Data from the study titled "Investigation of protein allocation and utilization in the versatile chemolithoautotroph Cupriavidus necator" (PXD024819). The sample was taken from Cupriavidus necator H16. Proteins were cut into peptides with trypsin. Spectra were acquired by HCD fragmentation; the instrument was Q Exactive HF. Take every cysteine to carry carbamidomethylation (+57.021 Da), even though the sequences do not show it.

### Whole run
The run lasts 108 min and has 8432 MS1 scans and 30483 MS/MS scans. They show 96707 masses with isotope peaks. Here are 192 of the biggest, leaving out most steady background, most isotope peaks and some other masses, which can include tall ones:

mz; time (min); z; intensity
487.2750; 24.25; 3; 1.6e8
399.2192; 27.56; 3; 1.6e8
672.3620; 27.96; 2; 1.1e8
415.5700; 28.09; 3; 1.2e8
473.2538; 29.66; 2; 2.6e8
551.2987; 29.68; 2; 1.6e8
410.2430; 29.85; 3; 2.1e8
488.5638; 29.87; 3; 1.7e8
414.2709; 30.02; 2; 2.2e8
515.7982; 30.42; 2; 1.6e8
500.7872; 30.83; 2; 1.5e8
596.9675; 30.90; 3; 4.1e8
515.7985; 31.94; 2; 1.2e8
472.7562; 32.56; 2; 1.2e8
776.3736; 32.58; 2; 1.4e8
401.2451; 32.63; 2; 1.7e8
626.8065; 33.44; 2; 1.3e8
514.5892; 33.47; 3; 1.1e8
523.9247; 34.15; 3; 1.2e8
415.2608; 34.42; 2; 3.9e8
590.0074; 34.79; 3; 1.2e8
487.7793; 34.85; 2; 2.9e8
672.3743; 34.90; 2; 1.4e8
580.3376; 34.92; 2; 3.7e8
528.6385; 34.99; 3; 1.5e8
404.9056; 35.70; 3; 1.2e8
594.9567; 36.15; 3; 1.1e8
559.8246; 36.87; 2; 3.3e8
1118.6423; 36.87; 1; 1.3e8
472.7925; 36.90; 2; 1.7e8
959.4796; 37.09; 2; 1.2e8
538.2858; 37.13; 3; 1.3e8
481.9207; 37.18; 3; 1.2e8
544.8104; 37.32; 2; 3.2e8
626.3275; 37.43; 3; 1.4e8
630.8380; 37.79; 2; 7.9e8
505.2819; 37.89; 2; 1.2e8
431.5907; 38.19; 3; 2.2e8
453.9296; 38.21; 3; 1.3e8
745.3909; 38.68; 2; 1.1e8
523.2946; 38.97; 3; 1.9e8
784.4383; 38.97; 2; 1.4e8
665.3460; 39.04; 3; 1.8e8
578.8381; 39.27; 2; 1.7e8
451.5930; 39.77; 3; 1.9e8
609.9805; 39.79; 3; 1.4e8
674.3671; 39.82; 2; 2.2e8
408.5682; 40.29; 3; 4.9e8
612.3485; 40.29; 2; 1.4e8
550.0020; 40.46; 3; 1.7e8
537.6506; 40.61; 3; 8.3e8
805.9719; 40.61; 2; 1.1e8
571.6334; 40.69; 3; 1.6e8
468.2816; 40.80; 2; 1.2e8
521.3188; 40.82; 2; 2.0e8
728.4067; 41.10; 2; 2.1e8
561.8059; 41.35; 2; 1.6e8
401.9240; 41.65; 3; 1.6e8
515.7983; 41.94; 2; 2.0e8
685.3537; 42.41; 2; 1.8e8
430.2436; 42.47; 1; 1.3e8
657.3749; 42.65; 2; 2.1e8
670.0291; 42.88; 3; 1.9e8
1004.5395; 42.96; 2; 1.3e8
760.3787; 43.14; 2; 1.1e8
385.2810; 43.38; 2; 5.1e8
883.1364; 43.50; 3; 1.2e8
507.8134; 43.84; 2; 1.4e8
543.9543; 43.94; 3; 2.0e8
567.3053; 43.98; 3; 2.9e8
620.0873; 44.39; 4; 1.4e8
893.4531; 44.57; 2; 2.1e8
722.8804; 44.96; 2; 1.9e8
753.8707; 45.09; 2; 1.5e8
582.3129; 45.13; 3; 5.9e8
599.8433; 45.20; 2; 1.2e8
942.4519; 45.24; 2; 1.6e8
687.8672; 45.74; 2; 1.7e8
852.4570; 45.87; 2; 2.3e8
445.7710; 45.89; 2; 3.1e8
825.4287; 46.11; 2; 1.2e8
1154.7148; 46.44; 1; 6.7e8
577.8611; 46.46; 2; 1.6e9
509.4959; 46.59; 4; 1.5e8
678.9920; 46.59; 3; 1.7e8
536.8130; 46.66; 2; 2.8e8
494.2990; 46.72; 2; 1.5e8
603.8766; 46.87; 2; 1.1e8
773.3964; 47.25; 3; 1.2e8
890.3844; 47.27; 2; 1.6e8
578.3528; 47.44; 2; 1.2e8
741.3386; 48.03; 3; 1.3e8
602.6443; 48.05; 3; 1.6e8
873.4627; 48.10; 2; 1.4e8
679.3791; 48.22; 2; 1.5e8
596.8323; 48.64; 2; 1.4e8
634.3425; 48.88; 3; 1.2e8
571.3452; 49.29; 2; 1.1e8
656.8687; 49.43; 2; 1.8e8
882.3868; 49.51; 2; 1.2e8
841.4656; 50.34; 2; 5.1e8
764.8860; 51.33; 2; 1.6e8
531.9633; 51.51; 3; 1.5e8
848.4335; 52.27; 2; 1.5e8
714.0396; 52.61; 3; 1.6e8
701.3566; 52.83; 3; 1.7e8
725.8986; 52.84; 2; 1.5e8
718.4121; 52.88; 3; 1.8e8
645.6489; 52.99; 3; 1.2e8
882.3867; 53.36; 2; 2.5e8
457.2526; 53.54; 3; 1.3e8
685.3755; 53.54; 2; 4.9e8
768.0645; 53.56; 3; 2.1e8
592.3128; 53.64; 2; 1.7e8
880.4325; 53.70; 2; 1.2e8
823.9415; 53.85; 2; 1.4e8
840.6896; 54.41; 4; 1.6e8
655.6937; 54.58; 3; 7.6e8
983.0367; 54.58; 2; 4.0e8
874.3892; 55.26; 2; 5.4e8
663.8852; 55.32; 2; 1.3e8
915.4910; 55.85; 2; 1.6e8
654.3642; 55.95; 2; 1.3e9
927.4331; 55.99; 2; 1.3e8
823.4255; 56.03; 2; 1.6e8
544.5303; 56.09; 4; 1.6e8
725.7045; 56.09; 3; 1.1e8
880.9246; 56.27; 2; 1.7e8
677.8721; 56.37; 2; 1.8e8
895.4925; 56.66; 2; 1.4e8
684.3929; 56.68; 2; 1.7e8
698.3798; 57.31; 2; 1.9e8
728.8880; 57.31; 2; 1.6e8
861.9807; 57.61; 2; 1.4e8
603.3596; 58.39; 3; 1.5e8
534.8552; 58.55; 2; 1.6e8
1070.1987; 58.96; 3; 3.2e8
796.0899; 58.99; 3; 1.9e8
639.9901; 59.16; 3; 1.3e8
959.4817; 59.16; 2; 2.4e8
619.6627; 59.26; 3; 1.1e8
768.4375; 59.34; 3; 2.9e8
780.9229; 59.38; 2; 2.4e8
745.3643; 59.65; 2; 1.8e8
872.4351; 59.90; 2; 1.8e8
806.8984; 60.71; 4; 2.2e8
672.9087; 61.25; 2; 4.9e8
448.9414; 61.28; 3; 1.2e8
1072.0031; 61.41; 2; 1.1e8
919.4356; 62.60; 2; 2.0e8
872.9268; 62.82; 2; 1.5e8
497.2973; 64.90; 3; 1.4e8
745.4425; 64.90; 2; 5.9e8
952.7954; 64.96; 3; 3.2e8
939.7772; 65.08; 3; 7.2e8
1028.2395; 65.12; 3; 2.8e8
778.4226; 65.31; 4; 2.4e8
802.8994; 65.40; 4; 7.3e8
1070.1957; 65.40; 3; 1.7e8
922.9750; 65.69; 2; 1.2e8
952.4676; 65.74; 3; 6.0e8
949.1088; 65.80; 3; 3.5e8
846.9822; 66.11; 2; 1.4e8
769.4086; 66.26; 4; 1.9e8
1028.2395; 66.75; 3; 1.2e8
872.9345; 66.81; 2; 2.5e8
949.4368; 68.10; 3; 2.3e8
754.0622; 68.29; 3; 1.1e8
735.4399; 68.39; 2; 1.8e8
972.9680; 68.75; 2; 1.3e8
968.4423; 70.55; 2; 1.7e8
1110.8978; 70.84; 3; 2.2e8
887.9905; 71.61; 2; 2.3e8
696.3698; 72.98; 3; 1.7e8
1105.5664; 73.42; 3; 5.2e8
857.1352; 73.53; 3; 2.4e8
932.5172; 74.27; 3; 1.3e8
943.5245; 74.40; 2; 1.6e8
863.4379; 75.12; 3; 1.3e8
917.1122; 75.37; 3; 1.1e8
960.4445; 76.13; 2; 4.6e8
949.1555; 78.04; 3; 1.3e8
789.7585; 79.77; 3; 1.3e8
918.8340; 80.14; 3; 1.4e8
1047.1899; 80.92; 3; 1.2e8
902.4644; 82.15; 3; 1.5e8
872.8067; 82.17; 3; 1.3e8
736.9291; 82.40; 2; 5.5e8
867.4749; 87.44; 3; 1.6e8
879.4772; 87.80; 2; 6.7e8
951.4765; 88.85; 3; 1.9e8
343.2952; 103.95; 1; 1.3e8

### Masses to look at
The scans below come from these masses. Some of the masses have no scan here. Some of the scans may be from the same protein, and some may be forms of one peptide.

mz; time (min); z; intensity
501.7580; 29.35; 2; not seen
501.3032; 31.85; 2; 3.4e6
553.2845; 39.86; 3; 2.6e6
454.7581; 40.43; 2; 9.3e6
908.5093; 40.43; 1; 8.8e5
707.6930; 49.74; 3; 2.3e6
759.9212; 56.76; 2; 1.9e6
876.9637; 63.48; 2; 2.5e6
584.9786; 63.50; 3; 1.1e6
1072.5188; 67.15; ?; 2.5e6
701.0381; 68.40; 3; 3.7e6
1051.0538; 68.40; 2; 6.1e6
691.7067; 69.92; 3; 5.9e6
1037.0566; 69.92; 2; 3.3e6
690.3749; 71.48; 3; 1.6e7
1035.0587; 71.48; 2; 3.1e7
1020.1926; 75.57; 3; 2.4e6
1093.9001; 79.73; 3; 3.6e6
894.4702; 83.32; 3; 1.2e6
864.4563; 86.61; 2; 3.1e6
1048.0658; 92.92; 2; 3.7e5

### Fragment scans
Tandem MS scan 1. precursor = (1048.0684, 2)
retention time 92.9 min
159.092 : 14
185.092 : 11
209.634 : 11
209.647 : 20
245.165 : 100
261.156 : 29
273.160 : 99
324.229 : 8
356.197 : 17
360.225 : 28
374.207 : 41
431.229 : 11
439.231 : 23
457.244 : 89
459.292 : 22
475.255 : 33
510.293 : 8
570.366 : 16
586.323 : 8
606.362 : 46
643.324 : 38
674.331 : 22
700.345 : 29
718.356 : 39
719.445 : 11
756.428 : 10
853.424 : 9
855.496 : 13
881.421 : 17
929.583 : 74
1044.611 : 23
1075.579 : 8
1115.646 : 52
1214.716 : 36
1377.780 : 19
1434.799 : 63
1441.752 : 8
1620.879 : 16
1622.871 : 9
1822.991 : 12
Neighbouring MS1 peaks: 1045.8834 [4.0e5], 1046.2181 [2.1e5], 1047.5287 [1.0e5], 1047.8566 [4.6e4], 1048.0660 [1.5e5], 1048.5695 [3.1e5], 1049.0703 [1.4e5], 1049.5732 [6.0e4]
Peaks accounted for: [(261.156, "y2 +NK"), (360.225, "y3 +V"), (459.292, "y4 +V"), (606.362, "y5 +F"), (719.445, "y6 +I"), (929.583, "y8 +PL"), (1044.611, "y9 +D"), (1115.646, "y10 +A"), (1214.716, "y11 +V"), (1377.780, "y12 +Y"), (1434.799, "y13 +G"), (1620.879, "y14 +W"), (1822.991, "y16 +TT"), (273.160, "b2 +[Delta:H(2)C(2)]-FV"), (374.207, "b3 +T"), (475.255, "b4 +T"), (718.356, "b6 +WG"), (881.421, "b7 +Y"), (356.197, "b3-18"), (457.244, "b4-18"), (643.324, "b5-18"), (700.345, "b6-18"), (245.165, "a2"), (853.424, "a7"), (324.229, "internal PLI"), (570.366, "internal PLIFV"), (159.092, "W immonium")]
Best hit: [Delta:H(2)C(2)]-FVTTWGYVADPLIFVVNK, fairly confident
Source protein: DctP family TRAP transporter solute-binding subunit (H16_A1328, Q0KC03)

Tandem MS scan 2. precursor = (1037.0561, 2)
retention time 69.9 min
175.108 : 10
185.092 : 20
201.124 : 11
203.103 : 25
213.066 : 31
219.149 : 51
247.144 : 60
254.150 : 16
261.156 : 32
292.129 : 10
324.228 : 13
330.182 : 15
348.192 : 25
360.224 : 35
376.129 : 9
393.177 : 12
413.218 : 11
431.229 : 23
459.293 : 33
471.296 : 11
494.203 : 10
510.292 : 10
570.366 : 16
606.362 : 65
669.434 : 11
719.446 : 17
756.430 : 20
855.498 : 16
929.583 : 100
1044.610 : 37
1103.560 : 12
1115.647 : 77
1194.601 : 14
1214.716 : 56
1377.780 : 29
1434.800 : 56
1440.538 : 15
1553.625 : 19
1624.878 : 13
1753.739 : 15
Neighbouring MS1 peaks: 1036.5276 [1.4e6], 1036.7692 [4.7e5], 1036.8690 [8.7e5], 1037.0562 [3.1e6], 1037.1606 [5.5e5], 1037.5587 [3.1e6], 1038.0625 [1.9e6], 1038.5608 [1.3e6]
Relative to scan 1, the neutral mass is about 22.02 Da lighter. The peaks in common include scan 1's y5, y6, y8, y9, y10, y11, y12 and y13.
Peaks accounted for: [(261.156, "y2 +NK"), (360.224, "y3 +V"), (459.293, "y4 +V"), (606.362, "y5 +F"), (719.446, "y6 +I"), (929.583, "y8 +PL"), (1044.610, "y9 +D"), (1115.647, "y10 +A"), (1214.716, "y11 +V"), (1377.780, "y12 +Y"), (1434.800, "y13 +G"), (1624.878, "y14 +W[Trp->Kynurenin]"), (247.144, "b2 +FV"), (348.192, "b3 +T"), (330.182, "b3-18"), (431.229, "b4-18"), (219.149, "a2"), (175.108, "internal TT-28"), (185.092, "internal TT-18"), (201.124, "internal VT"), (203.103, "internal TT"), (292.129, "internal TW[Trp->Kynurenin]"), (324.228, "internal PLI"), (393.177, "internal TTW[Trp->Kynurenin]"), (471.296, "internal PLIF"), (570.366, "internal PLIFV"), (669.434, "internal PLIFVV")]
Best hit: FVTTW[Trp->Kynurenin]GYVADPLIFVVNK, fairly confident
Source protein: DctP family TRAP transporter solute-binding subunit (H16_A1328, Q0KC03)

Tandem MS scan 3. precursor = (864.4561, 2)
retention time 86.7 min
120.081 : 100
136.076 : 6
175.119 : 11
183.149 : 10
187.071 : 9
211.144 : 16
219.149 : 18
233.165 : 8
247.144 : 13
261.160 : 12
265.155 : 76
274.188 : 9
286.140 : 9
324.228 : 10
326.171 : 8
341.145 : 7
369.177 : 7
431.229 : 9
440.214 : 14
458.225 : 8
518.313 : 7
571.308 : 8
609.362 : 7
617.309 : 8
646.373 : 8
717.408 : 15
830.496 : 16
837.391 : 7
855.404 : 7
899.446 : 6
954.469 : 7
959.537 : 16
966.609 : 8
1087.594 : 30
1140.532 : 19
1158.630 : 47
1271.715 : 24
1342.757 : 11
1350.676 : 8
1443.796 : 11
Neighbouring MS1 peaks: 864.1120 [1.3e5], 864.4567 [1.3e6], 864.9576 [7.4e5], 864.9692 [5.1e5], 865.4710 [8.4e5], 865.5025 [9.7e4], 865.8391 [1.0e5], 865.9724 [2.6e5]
Peaks accounted for: [(265.155, "y2 +FV"), (247.144, "b2 +FV"), (855.404, "b7"), (954.469, "b8 +V"), (1140.532, "b10 +AD"), (1350.676, "b12 +PL"), (431.229, "b4-18"), (617.309, "b5-18"), (837.391, "b7-18"), (219.149, "a2"), (183.149, "internal PL-28"), (187.071, "internal AD"), (211.144, "internal PL"), (233.165, "internal IF-28"), (261.160, "internal IF"), (286.140, "internal VAD"), (324.228, "internal PLI"), (326.171, "internal DPL"), (120.081, "F immonium"), (136.076, "Y immonium")]
Best hit: FVTTWGYVADPLIFV, fairly confident
Source protein: DctP family TRAP transporter solute-binding subunit (H16_A1328, Q0KC03)

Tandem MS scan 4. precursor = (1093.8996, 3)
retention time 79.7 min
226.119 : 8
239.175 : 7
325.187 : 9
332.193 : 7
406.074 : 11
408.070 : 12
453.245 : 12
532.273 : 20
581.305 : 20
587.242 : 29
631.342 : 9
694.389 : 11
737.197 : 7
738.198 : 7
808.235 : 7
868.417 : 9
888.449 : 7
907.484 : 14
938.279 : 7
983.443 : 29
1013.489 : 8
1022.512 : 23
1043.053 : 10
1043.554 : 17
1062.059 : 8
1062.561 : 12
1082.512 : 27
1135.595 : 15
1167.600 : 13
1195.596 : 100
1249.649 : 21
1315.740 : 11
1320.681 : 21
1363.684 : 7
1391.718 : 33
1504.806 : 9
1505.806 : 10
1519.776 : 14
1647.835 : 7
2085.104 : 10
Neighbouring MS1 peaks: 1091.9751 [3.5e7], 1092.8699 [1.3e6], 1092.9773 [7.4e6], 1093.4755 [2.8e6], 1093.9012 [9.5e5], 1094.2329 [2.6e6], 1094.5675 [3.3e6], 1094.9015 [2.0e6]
Peaks accounted for: [(332.193, "y3 +NAK"), (532.273, "y5 +AE"), (631.342, "y6 +V"), (907.484, "y8 +YL"), (1022.512, "y9 +D"), (1135.595, "y10 +L"), (1249.649, "y11 +N"), (1320.681, "y12 +A"), (1391.718, "y13 +A"), (1504.806, "y14 +I"), (2085.104, "y20"), (1043.053, "y20(2+)"), (587.242, "b5"), (868.417, "b8 +PLA"), (983.443, "b9 +D"), (1082.512, "b10 +V"), (1195.596, "b11 +I"), (1363.684, "b13 +PA"), (1519.776, "b15 +GV"), (1647.835, "b16 +Q"), (888.449, "b17(2+) +Q"), (1167.600, "a11"), (226.119, "internal PAG"), (325.187, "internal PAGV"), (453.245, "internal PAGVQ"), (581.305, "internal PAGVQQ"), (1043.554, "y20(2+) isotope"), (1505.806, "y14 isotope")]
Best hit: RDEADPLADVIPAGVQQIAANLDYLVAENAK, confident
Source protein: Predicted methyltransferase (H16_A2574, Q0K8L4)

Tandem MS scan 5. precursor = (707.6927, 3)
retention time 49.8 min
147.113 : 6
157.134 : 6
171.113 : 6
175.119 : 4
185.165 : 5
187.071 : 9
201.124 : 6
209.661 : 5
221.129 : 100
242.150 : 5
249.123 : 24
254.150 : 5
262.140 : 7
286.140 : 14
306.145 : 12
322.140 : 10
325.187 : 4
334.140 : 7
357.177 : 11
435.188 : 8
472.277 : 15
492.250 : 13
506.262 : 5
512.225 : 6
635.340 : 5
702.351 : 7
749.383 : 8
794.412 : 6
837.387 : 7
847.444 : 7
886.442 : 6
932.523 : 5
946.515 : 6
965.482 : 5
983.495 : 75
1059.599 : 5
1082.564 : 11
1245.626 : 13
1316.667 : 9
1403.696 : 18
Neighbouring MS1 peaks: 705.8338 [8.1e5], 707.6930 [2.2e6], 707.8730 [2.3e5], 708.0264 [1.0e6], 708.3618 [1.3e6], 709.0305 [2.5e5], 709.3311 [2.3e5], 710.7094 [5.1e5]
Peaks accounted for: [(147.113, "y1 +K"), (262.140, "y2 +D"), (472.277, "y4 +PL"), (635.340, "y5 +Y"), (749.383, "y6 +N"), (886.442, "y7 +H"), (983.495, "y8 +P"), (492.250, "y8(2+)"), (1082.564, "y9 +V"), (1245.626, "y10 +Y"), (1316.667, "y11 +A"), (1403.696, "y12 +S"), (702.351, "y12(2+)"), (794.412, "y14(2+) +AL"), (249.123, "b2 +TF"), (306.145, "b3 +G"), (435.188, "b4 +E"), (965.482, "y8-18"), (221.129, "a2"), (171.113, "internal VA"), (187.071, "internal GE"), (201.124, "internal LS"), (286.140, "internal GEV"), (322.140, "internal SAY"), (334.140, "internal FGE"), (357.177, "internal GEVA"), (512.225, "internal PHNY")]
Best hit: TFGEVALSAYVPHNYPLDK, confident
Source protein: Aerobic-type carbon monoxide dehydrogenase homolog, large subunit (coxL1, Q0KEI3)

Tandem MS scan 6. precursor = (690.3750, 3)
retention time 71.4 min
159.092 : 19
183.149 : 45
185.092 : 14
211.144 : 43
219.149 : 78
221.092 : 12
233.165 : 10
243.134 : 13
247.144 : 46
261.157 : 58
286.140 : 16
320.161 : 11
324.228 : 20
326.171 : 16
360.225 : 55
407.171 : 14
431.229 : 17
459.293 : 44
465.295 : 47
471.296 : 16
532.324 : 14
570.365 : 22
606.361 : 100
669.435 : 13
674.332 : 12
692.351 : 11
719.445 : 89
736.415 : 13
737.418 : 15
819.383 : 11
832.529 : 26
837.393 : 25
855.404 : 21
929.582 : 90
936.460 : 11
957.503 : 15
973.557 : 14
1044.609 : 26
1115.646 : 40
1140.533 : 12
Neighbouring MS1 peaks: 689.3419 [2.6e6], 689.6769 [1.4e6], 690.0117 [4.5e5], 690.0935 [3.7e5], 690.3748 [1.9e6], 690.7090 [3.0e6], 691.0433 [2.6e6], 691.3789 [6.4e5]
Against scan 2, the neutral mass is about 3.99 Da lighter. The peaks in common include scan 2's y2, y3, y4, y5, y6, y8, y9 and y10.
Peaks accounted for: [(261.157, "y2 +NK"), (360.225, "y3 +V"), (459.293, "y4 +V"), (606.361, "y5 +F"), (719.445, "y6 +I"), (832.529, "y7 +L"), (929.582, "y8 +P"), (465.295, "y8(2+)"), (1044.609, "y9 +D"), (1115.646, "y10 +A"), (247.144, "b2 +FV"), (855.404, "b7"), (1140.533, "b10 +VAD"), (431.229, "b4-18"), (674.332, "b6-18"), (837.393, "b7-18"), (936.460, "b8-18"), (219.149, "a2"), (183.149, "internal PL-28"), (211.144, "internal PL"), (221.092, "internal GY"), (286.140, "internal VAD"), (320.161, "internal GYV"), (324.228, "internal PLI"), (326.171, "internal DPL"), (407.171, "internal WGY"), (471.296, "internal PLIF"), (570.365, "internal PLIFV"), (669.435, "internal PLIFVV"), (159.092, "W immonium")]
Best hit: FVTTWGYVADPLIFVVNK, confident
Source protein: DctP family TRAP transporter solute-binding subunit (H16_A1328, Q0KC03)

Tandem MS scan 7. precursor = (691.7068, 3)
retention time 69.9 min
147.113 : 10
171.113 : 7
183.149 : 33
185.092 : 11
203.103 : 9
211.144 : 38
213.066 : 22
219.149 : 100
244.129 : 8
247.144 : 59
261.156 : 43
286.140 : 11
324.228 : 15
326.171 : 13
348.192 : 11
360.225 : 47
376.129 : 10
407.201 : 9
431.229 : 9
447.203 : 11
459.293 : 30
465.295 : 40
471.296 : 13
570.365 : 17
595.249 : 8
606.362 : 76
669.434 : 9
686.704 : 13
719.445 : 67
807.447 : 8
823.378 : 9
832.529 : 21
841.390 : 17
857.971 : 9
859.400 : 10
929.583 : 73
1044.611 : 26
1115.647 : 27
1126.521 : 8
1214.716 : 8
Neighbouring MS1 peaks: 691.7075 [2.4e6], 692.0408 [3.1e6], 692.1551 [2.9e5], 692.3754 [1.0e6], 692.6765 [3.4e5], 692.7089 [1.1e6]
Same neutral mass as scan 2, at another charge and at about the same time. Shared peaks include scan 2's y3, y4, y5, y6, y8, y9, y10 and y11.
Peaks accounted for: [(147.113, "y1 +K"), (261.156, "y2 +N"), (360.225, "y3 +V"), (459.293, "y4 +V"), (606.362, "y5 +F"), (719.445, "y6 +I"), (832.529, "y7 +L"), (929.583, "y8 +P"), (465.295, "y8(2+)"), (1044.611, "y9 +D"), (1115.647, "y10 +A"), (1214.716, "y11 +V"), (247.144, "b2 +FV"), (348.192, "b3 +T"), (859.400, "b7"), (244.129, "y2-17"), (431.229, "b4-18"), (841.390, "b7-18"), (1126.521, "b10-18"), (219.149, "a2"), (171.113, "internal VA"), (183.149, "internal PL-28"), (185.092, "internal TT-18"), (203.103, "internal TT"), (211.144, "internal PL"), (286.140, "internal VAD"), (324.228, "internal PLI"), (326.171, "internal DPL"), (471.296, "internal PLIF"), (570.365, "internal PLIFV"), (669.434, "internal PLIFVV")]
Best hit: FVTTW[Trp->Kynurenin]GYVADPLIFVVNK, fairly confident
Source protein: DctP family TRAP transporter solute-binding subunit (H16_A1328, Q0KC03)

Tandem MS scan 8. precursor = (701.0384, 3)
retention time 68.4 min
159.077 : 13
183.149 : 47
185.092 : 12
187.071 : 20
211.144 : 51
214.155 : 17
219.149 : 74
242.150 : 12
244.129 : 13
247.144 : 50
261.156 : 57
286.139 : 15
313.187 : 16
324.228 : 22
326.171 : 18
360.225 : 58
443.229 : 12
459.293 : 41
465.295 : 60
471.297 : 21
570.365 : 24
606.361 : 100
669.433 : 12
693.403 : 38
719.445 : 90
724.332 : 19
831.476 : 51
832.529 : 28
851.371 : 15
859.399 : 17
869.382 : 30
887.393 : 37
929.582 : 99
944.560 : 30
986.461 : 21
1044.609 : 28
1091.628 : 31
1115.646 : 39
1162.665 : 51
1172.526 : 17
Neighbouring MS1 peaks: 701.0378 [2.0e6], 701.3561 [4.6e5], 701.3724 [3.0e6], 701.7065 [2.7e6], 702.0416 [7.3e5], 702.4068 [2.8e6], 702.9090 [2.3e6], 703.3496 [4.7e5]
Against scan 6, this peptide measures about 31.99 Da heavier. Recurring here: scan 6's y4, y5, y6, y7, y8, y8(2+), y9 and y10. Moved by the same mass: scan 6's b7 to 887.393, b10 to 1172.526.
Peaks accounted for: [(261.156, "y2 +NK"), (360.225, "y3 +V"), (459.293, "y4 +V"), (606.361, "y5 +F"), (719.445, "y6 +I"), (832.529, "y7 +L"), (929.582, "y8 +P"), (465.295, "y8(2+)"), (1044.609, "y9 +D"), (1115.646, "y10 +A"), (247.144, "b2 +FV"), (724.332, "b6"), (887.393, "b7 +Y"), (986.461, "b8 +V"), (1172.526, "b10 +AD"), (244.129, "y2-17"), (869.382, "b7-18"), (219.149, "a2"), (859.399, "a7"), (159.077, "internal AD-28"), (183.149, "internal PL-28"), (187.071, "internal AD"), (211.144, "internal PL"), (286.139, "internal VAD"), (313.187, "internal VVN"), (324.228, "internal PLI"), (326.171, "internal DPL"), (471.297, "internal PLIF"), (570.365, "internal PLIFV"), (669.433, "internal PLIFVV")]
Best hit: FVTTW[Dioxidation]GYVADPLIFVVNK, fairly confident
Source protein: DctP family TRAP transporter solute-binding subunit (H16_A1328, Q0KC03)

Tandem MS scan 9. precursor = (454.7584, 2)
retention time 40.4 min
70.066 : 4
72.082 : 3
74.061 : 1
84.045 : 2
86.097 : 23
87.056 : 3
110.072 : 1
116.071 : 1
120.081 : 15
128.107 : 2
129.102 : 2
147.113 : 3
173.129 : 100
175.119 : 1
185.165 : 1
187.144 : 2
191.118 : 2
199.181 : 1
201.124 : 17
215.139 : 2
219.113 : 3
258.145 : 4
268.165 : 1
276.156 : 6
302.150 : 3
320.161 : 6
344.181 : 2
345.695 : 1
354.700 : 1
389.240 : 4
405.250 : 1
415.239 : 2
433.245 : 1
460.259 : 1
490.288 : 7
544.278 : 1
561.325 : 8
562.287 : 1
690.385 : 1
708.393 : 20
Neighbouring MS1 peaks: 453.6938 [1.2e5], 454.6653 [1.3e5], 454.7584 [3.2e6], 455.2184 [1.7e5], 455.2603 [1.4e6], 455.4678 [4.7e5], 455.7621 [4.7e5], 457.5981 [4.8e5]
Peaks accounted for: [(147.113, "y1 +K"), (276.156, "y2 +E"), (389.240, "y3 +L"), (490.288, "y4 +T"), (561.325, "y5 +A"), (708.393, "y6 +F"), (354.700, "y6(2+)"), (201.124, "b2 +SI"), (129.102, "y1-18"), (258.145, "y2-18"), (690.385, "y6-18"), (345.695, "y6-18(2+)"), (173.129, "a2"), (187.144, "internal TL-28"), (191.118, "internal FA-28"), (215.139, "internal TL"), (219.113, "internal FA"), (302.150, "internal FAT-18"), (320.161, "internal FAT"), (344.181, "internal TLE"), (433.245, "internal IFAT"), (74.061, "T immonium"), (84.045, "E-18 immonium"), (86.097, "L/I immonium"), (120.081, "F immonium")]
Best hit: SIFATLEK, confident
Source protein: DctP family TRAP transporter solute-binding subunit (H16_A1328, Q0KC03)

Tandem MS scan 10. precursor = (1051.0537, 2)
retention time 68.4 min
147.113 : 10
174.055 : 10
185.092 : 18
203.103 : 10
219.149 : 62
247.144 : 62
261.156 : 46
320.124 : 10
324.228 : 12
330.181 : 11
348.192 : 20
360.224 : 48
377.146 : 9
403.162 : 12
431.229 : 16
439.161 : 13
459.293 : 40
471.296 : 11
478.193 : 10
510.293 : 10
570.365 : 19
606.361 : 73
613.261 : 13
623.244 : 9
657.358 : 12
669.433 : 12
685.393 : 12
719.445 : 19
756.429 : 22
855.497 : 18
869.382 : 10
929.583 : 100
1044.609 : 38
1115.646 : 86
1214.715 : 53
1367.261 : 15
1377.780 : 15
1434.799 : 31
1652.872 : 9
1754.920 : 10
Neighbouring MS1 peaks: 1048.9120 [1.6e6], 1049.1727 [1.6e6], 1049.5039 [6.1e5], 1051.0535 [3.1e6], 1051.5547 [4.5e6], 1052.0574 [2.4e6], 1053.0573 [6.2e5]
The same neutral mass as scan 8, in a different charge state and at about the same time. Shared peaks include that scan's y2, y3, y4, y5, y6, y8, y9 and y10.
Peaks accounted for: [(147.113, "y1 +K"), (261.156, "y2 +N"), (360.224, "y3 +V"), (459.293, "y4 +V"), (606.361, "y5 +F"), (719.445, "y6 +I"), (929.583, "y8 +PL"), (1044.609, "y9 +D"), (1115.646, "y10 +A"), (1214.715, "y11 +V"), (1377.780, "y12 +Y"), (1434.799, "y13 +G"), (1652.872, "y14 +W[Dioxidation]"), (247.144, "b2 +FV"), (348.192, "b3 +T"), (330.181, "b3-18"), (431.229, "b4-18"), (869.382, "b7-18"), (219.149, "a2"), (185.092, "internal TT-18"), (203.103, "internal TT"), (320.124, "internal TW[Dioxidation]"), (324.228, "internal PLI"), (377.146, "internal TW[Dioxidation]G"), (439.161, "internal W[Dioxidation]GY"), (471.296, "internal PLIF"), (478.193, "internal TTW[Dioxidation]G"), (570.365, "internal PLIFV"), (669.433, "internal PLIFVV")]
Best hit: FVTTW[Dioxidation]GYVADPLIFVVNK, fairly confident
Source protein: DctP family TRAP transporter solute-binding subunit (H16_A1328, Q0KC03)

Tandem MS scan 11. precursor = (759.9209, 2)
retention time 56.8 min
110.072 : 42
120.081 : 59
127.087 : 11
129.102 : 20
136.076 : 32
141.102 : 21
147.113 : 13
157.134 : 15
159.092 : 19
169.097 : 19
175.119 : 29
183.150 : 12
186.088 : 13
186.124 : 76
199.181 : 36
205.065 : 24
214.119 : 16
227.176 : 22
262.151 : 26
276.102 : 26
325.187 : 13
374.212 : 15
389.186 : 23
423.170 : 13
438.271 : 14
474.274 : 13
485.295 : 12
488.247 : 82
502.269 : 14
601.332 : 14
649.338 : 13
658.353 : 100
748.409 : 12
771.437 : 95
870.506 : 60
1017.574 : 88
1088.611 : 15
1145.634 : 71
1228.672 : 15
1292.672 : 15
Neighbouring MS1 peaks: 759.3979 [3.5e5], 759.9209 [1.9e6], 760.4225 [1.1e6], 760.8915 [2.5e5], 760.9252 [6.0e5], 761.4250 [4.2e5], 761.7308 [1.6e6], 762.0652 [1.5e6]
Peaks accounted for: [(175.119, "y1 +R"), (262.151, "y2 +S"), (488.247, "y4 +PE"), (601.332, "y5 +L"), (658.353, "y6 +G"), (771.437, "y7 +L"), (870.506, "y8 +V"), (1017.574, "y9 +F"), (1088.611, "y10 +A"), (1145.634, "y11 +G"), (1292.672, "y12 +M[Oxidation]"), (227.176, "b2 +LL"), (374.212, "b3 +M[Oxidation]"), (502.269, "b5 +GA"), (649.338, "b6 +F"), (748.409, "b7 +V"), (1228.672, "y12-64"), (438.271, "b5-64"), (199.181, "a2"), (474.274, "a5"), (205.065, "internal M[Oxidation]G"), (276.102, "internal M[Oxidation]GA"), (389.186, "internal LM[Oxidation]GA"), (423.170, "internal M[Oxidation]GAF"), (120.081, "F immonium")]
Best hit: LLM[Oxidation]GAFVLGLPESR, confident
Source protein: Aerobic-type carbon monoxide dehydrogenase homolog, large subunit (coxL1, Q0KEI3)

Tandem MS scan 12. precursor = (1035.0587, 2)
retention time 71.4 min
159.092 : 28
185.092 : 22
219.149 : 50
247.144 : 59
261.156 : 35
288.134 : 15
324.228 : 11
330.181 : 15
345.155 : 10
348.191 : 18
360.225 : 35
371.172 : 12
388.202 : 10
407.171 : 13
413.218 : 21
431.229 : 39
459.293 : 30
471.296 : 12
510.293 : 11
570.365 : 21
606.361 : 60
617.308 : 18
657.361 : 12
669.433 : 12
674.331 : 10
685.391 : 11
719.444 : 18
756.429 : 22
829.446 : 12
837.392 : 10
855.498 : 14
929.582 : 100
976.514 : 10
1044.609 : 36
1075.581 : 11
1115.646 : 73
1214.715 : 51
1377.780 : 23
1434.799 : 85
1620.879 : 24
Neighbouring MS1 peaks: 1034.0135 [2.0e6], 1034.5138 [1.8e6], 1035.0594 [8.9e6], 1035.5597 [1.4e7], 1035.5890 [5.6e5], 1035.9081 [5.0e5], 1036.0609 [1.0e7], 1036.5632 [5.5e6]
Same neutral mass as scan 6, in a different charge state and at about the same time. Recurring here: scan 6's y2, y3, y4, y5, y6, y8, y9 and y10.
Peaks accounted for: [(261.156, "y2 +NK"), (360.225, "y3 +V"), (459.293, "y4 +V"), (606.361, "y5 +F"), (719.444, "y6 +I"), (929.582, "y8 +PL"), (1044.609, "y9 +D"), (1115.646, "y10 +A"), (1214.715, "y11 +V"), (1377.780, "y12 +Y"), (1434.799, "y13 +G"), (1620.879, "y14 +W"), (247.144, "b2 +FV"), (348.191, "b3 +T"), (330.181, "b3-18"), (431.229, "b4-18"), (617.308, "b5-18"), (674.331, "b6-18"), (837.392, "b7-18"), (219.149, "a2"), (288.134, "internal TW"), (324.228, "internal PLI"), (345.155, "internal TWG"), (407.171, "internal WGY"), (471.296, "internal PLIF"), (570.365, "internal PLIFV"), (669.433, "internal PLIFVV"), (159.092, "W immonium")]
Best hit: FVTTWGYVADPLIFVVNK, confident
Source protein: DctP family TRAP transporter solute-binding subunit (H16_A1328, Q0KC03)

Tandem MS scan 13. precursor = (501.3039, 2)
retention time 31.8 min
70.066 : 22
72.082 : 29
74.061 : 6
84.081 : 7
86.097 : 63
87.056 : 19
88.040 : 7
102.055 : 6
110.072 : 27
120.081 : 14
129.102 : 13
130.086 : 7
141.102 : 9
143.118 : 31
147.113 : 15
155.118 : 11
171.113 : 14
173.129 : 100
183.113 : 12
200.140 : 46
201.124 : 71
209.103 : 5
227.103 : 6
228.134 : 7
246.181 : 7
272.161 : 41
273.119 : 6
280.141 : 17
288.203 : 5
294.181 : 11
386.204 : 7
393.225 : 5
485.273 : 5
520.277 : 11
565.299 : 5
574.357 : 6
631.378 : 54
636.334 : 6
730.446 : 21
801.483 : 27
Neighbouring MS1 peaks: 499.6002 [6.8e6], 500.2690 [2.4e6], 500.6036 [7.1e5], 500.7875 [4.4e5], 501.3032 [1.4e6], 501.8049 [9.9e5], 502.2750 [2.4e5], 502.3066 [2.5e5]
Peaks accounted for: [(147.113, "y1 +K"), (246.181, "y2 +V"), (574.357, "y6"), (631.378, "y7 +G"), (730.446, "y8 +V"), (801.483, "y9 +A"), (201.124, "b2 +SL"), (272.161, "b3 +A"), (485.273, "b6 +VGG"), (129.102, "y1-18"), (130.086, "y1-17"), (183.113, "b2-18"), (173.129, "a2"), (143.118, "internal AV-28"), (171.113, "internal AV"), (228.134, "internal AVG"), (273.119, "internal GGSA"), (72.082, "V immonium"), (84.081, "K-17 immonium"), (86.097, "L/I immonium")]
Best hit: SLAVGGSAIVK, confident
Source protein: Aerobic-type carbon monoxide dehydrogenase homolog, large subunit (coxL1, Q0KEI3)

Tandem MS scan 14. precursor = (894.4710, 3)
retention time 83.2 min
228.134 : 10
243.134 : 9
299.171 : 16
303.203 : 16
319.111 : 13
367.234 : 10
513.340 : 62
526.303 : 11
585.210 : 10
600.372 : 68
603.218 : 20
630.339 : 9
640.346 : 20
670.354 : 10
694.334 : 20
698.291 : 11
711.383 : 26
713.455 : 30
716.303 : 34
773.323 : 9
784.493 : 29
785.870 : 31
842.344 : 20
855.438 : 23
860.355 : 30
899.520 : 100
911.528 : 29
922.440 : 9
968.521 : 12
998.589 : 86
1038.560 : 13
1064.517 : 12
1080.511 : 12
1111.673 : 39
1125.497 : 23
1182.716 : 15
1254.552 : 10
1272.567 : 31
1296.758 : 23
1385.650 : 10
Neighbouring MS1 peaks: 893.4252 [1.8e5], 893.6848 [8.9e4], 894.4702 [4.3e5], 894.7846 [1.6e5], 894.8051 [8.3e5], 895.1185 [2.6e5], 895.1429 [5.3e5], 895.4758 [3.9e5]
Peaks accounted for: [(303.203, "y3 +GVK"), (513.340, "y5 +PL"), (600.372, "y6 +S"), (713.455, "y7 +L"), (784.493, "y8 +A"), (899.520, "y9 +D"), (998.589, "y10 +V"), (1111.673, "y11 +L"), (1182.716, "y12 +A"), (1296.758, "y13 +N"), (911.528, "y18(2+)"), (603.218, "b7"), (716.303, "b8 +I"), (773.323, "b9 +G"), (860.355, "b10 +S"), (1125.497, "b13 +PPA"), (1272.567, "b14 +F"), (1385.650, "b15 +I"), (585.210, "b7-18"), (698.291, "b8-18"), (842.344, "b10-18"), (1254.552, "b14-18"), (228.134, "internal IN"), (299.171, "internal INA"), (367.234, "internal PLGV"), (526.303, "internal PPAFI"), (640.346, "internal PPAFIN")]
Best hit: GCGEAGAIGSPPAFINALVDALSPLGVK, confident
Source protein: Aerobic-type carbon monoxide dehydrogenase homolog, large subunit (coxL1, Q0KEI3)

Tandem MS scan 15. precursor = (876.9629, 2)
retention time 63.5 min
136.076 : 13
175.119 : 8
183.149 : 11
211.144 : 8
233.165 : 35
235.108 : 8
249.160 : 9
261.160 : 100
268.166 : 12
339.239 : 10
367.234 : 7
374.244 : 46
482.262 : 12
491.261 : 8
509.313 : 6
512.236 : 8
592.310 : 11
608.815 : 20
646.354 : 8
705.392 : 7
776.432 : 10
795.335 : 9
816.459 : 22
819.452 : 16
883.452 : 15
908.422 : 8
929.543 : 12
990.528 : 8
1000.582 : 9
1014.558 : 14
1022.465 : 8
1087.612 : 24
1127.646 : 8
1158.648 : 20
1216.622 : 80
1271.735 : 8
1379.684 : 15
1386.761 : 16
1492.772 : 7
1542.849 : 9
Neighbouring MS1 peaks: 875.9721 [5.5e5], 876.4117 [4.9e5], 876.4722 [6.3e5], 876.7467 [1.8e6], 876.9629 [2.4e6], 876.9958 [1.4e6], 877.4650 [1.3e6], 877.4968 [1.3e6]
Peaks accounted for: [(491.261, "y4"), (592.310, "y5 +T"), (705.392, "y6 +L"), (776.432, "y7 +A"), (990.528, "y9 +DV"), (1216.622, "y11 +PE"), (608.815, "y11(2+)"), (1379.684, "y12 +Y"), (1492.772, "y13 +L"), (261.160, "b2 +IF"), (374.244, "b3 +L"), (233.165, "a2"), (512.236, "internal PEDVA"), (136.076, "Y immonium")]
Best hit: IFLYPEDVALTWASK, confident
Source protein: Aerobic-type carbon monoxide dehydrogenase homolog, large subunit (coxL1, Q0KEI3)

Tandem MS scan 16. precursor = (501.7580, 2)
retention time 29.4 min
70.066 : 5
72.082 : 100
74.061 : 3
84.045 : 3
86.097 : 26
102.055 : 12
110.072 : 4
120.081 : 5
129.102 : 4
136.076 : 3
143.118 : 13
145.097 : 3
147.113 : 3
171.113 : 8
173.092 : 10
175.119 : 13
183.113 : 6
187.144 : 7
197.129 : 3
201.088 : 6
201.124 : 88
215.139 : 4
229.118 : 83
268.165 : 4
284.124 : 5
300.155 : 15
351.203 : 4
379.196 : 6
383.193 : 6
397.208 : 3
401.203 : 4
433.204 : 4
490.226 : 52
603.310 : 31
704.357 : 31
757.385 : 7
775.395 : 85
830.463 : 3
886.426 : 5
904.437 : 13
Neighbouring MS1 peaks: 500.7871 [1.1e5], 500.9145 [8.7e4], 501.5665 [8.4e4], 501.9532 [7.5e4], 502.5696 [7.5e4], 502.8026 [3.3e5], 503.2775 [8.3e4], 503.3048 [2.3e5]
Peaks accounted for: [(147.113, "y1 +K"), (201.088, "b2 +AE"), (129.102, "y1-18"), (173.092, "a2"), (84.045, "E-18 immonium"), (86.097, "L/I immonium"), (102.055, "E immonium")]
Best hit: AELALDADGK, tentative
Source protein: Aerobic-type carbon monoxide dehydrogenase homolog, large subunit (coxL1, Q0KEI3), if the peptide is right

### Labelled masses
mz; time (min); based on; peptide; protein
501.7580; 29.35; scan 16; AELALDADGK (uncertain); coxL1, if the peptide is right
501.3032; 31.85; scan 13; SLAVGGSAIVK; coxL1
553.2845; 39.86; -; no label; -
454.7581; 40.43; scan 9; SIFATLEK; DctP family TRAP transporter solute-binding subunit (Q0KC03)
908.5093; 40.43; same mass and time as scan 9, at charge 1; SIFATLEK; DctP family TRAP transporter solute-binding subunit (Q0KC03)
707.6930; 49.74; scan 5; TFGEVALSAYVPHNYPLDK; coxL1
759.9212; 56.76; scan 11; LLM[Oxidation]GAFVLGLPESR; coxL1
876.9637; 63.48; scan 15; IFLYPEDVALTWASK; coxL1
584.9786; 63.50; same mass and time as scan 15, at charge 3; IFLYPEDVALTWASK; coxL1
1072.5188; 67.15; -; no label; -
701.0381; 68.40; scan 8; FVTTW[Dioxidation]GYVADPLIFVVNK; DctP family TRAP transporter solute-binding subunit (Q0KC03)
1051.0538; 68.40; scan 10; FVTTW[Dioxidation]GYVADPLIFVVNK; DctP family TRAP transporter solute-binding subunit (Q0KC03)
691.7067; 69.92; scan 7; FVTTW[Trp->Kynurenin]GYVADPLIFVVNK; DctP family TRAP transporter solute-binding subunit (Q0KC03)
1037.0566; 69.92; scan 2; FVTTW[Trp->Kynurenin]GYVADPLIFVVNK; DctP family TRAP transporter solute-binding subunit (Q0KC03)
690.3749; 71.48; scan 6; FVTTWGYVADPLIFVVNK; DctP family TRAP transporter solute-binding subunit (Q0KC03)
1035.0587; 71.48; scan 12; FVTTWGYVADPLIFVVNK; DctP family TRAP transporter solute-binding subunit (Q0KC03)
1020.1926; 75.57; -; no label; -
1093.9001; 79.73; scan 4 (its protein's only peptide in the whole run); RDEADPLADVIPAGVQQIAANLDYLVAENAK; Predicted methyltransferase (Q0K8L4) (rests on one peptide)
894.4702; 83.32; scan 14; GCGEAGAIGSPPAFINALVDALSPLGVK; coxL1
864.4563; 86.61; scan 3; FVTTWGYVADPLIFV; DctP family TRAP transporter solute-binding subunit (Q0KC03)
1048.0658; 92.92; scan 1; [Delta:H(2)C(2)]-FVTTWGYVADPLIFVVNK; DctP family TRAP transporter solute-binding subunit (Q0KC03)

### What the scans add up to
- Scans 1, 2, 3, 6, 7, 8, 9, 10 and 12: 3 peptides of DctP family TRAP transporter solute-binding subunit (H16_A1328, Q0KC03). These scans cover residues 134-141 and 233-250 of its 342 residues.
- Scans 5, 11, 13, 14 and 15: 5 peptides of Aerobic-type carbon monoxide dehydrogenase homolog, large subunit (coxL1, Q0KEI3). These scans cover residues 234-247, 263-277, 552-562, 603-621 and 744-771 of its 791 residues. Scan 16 may belong here too.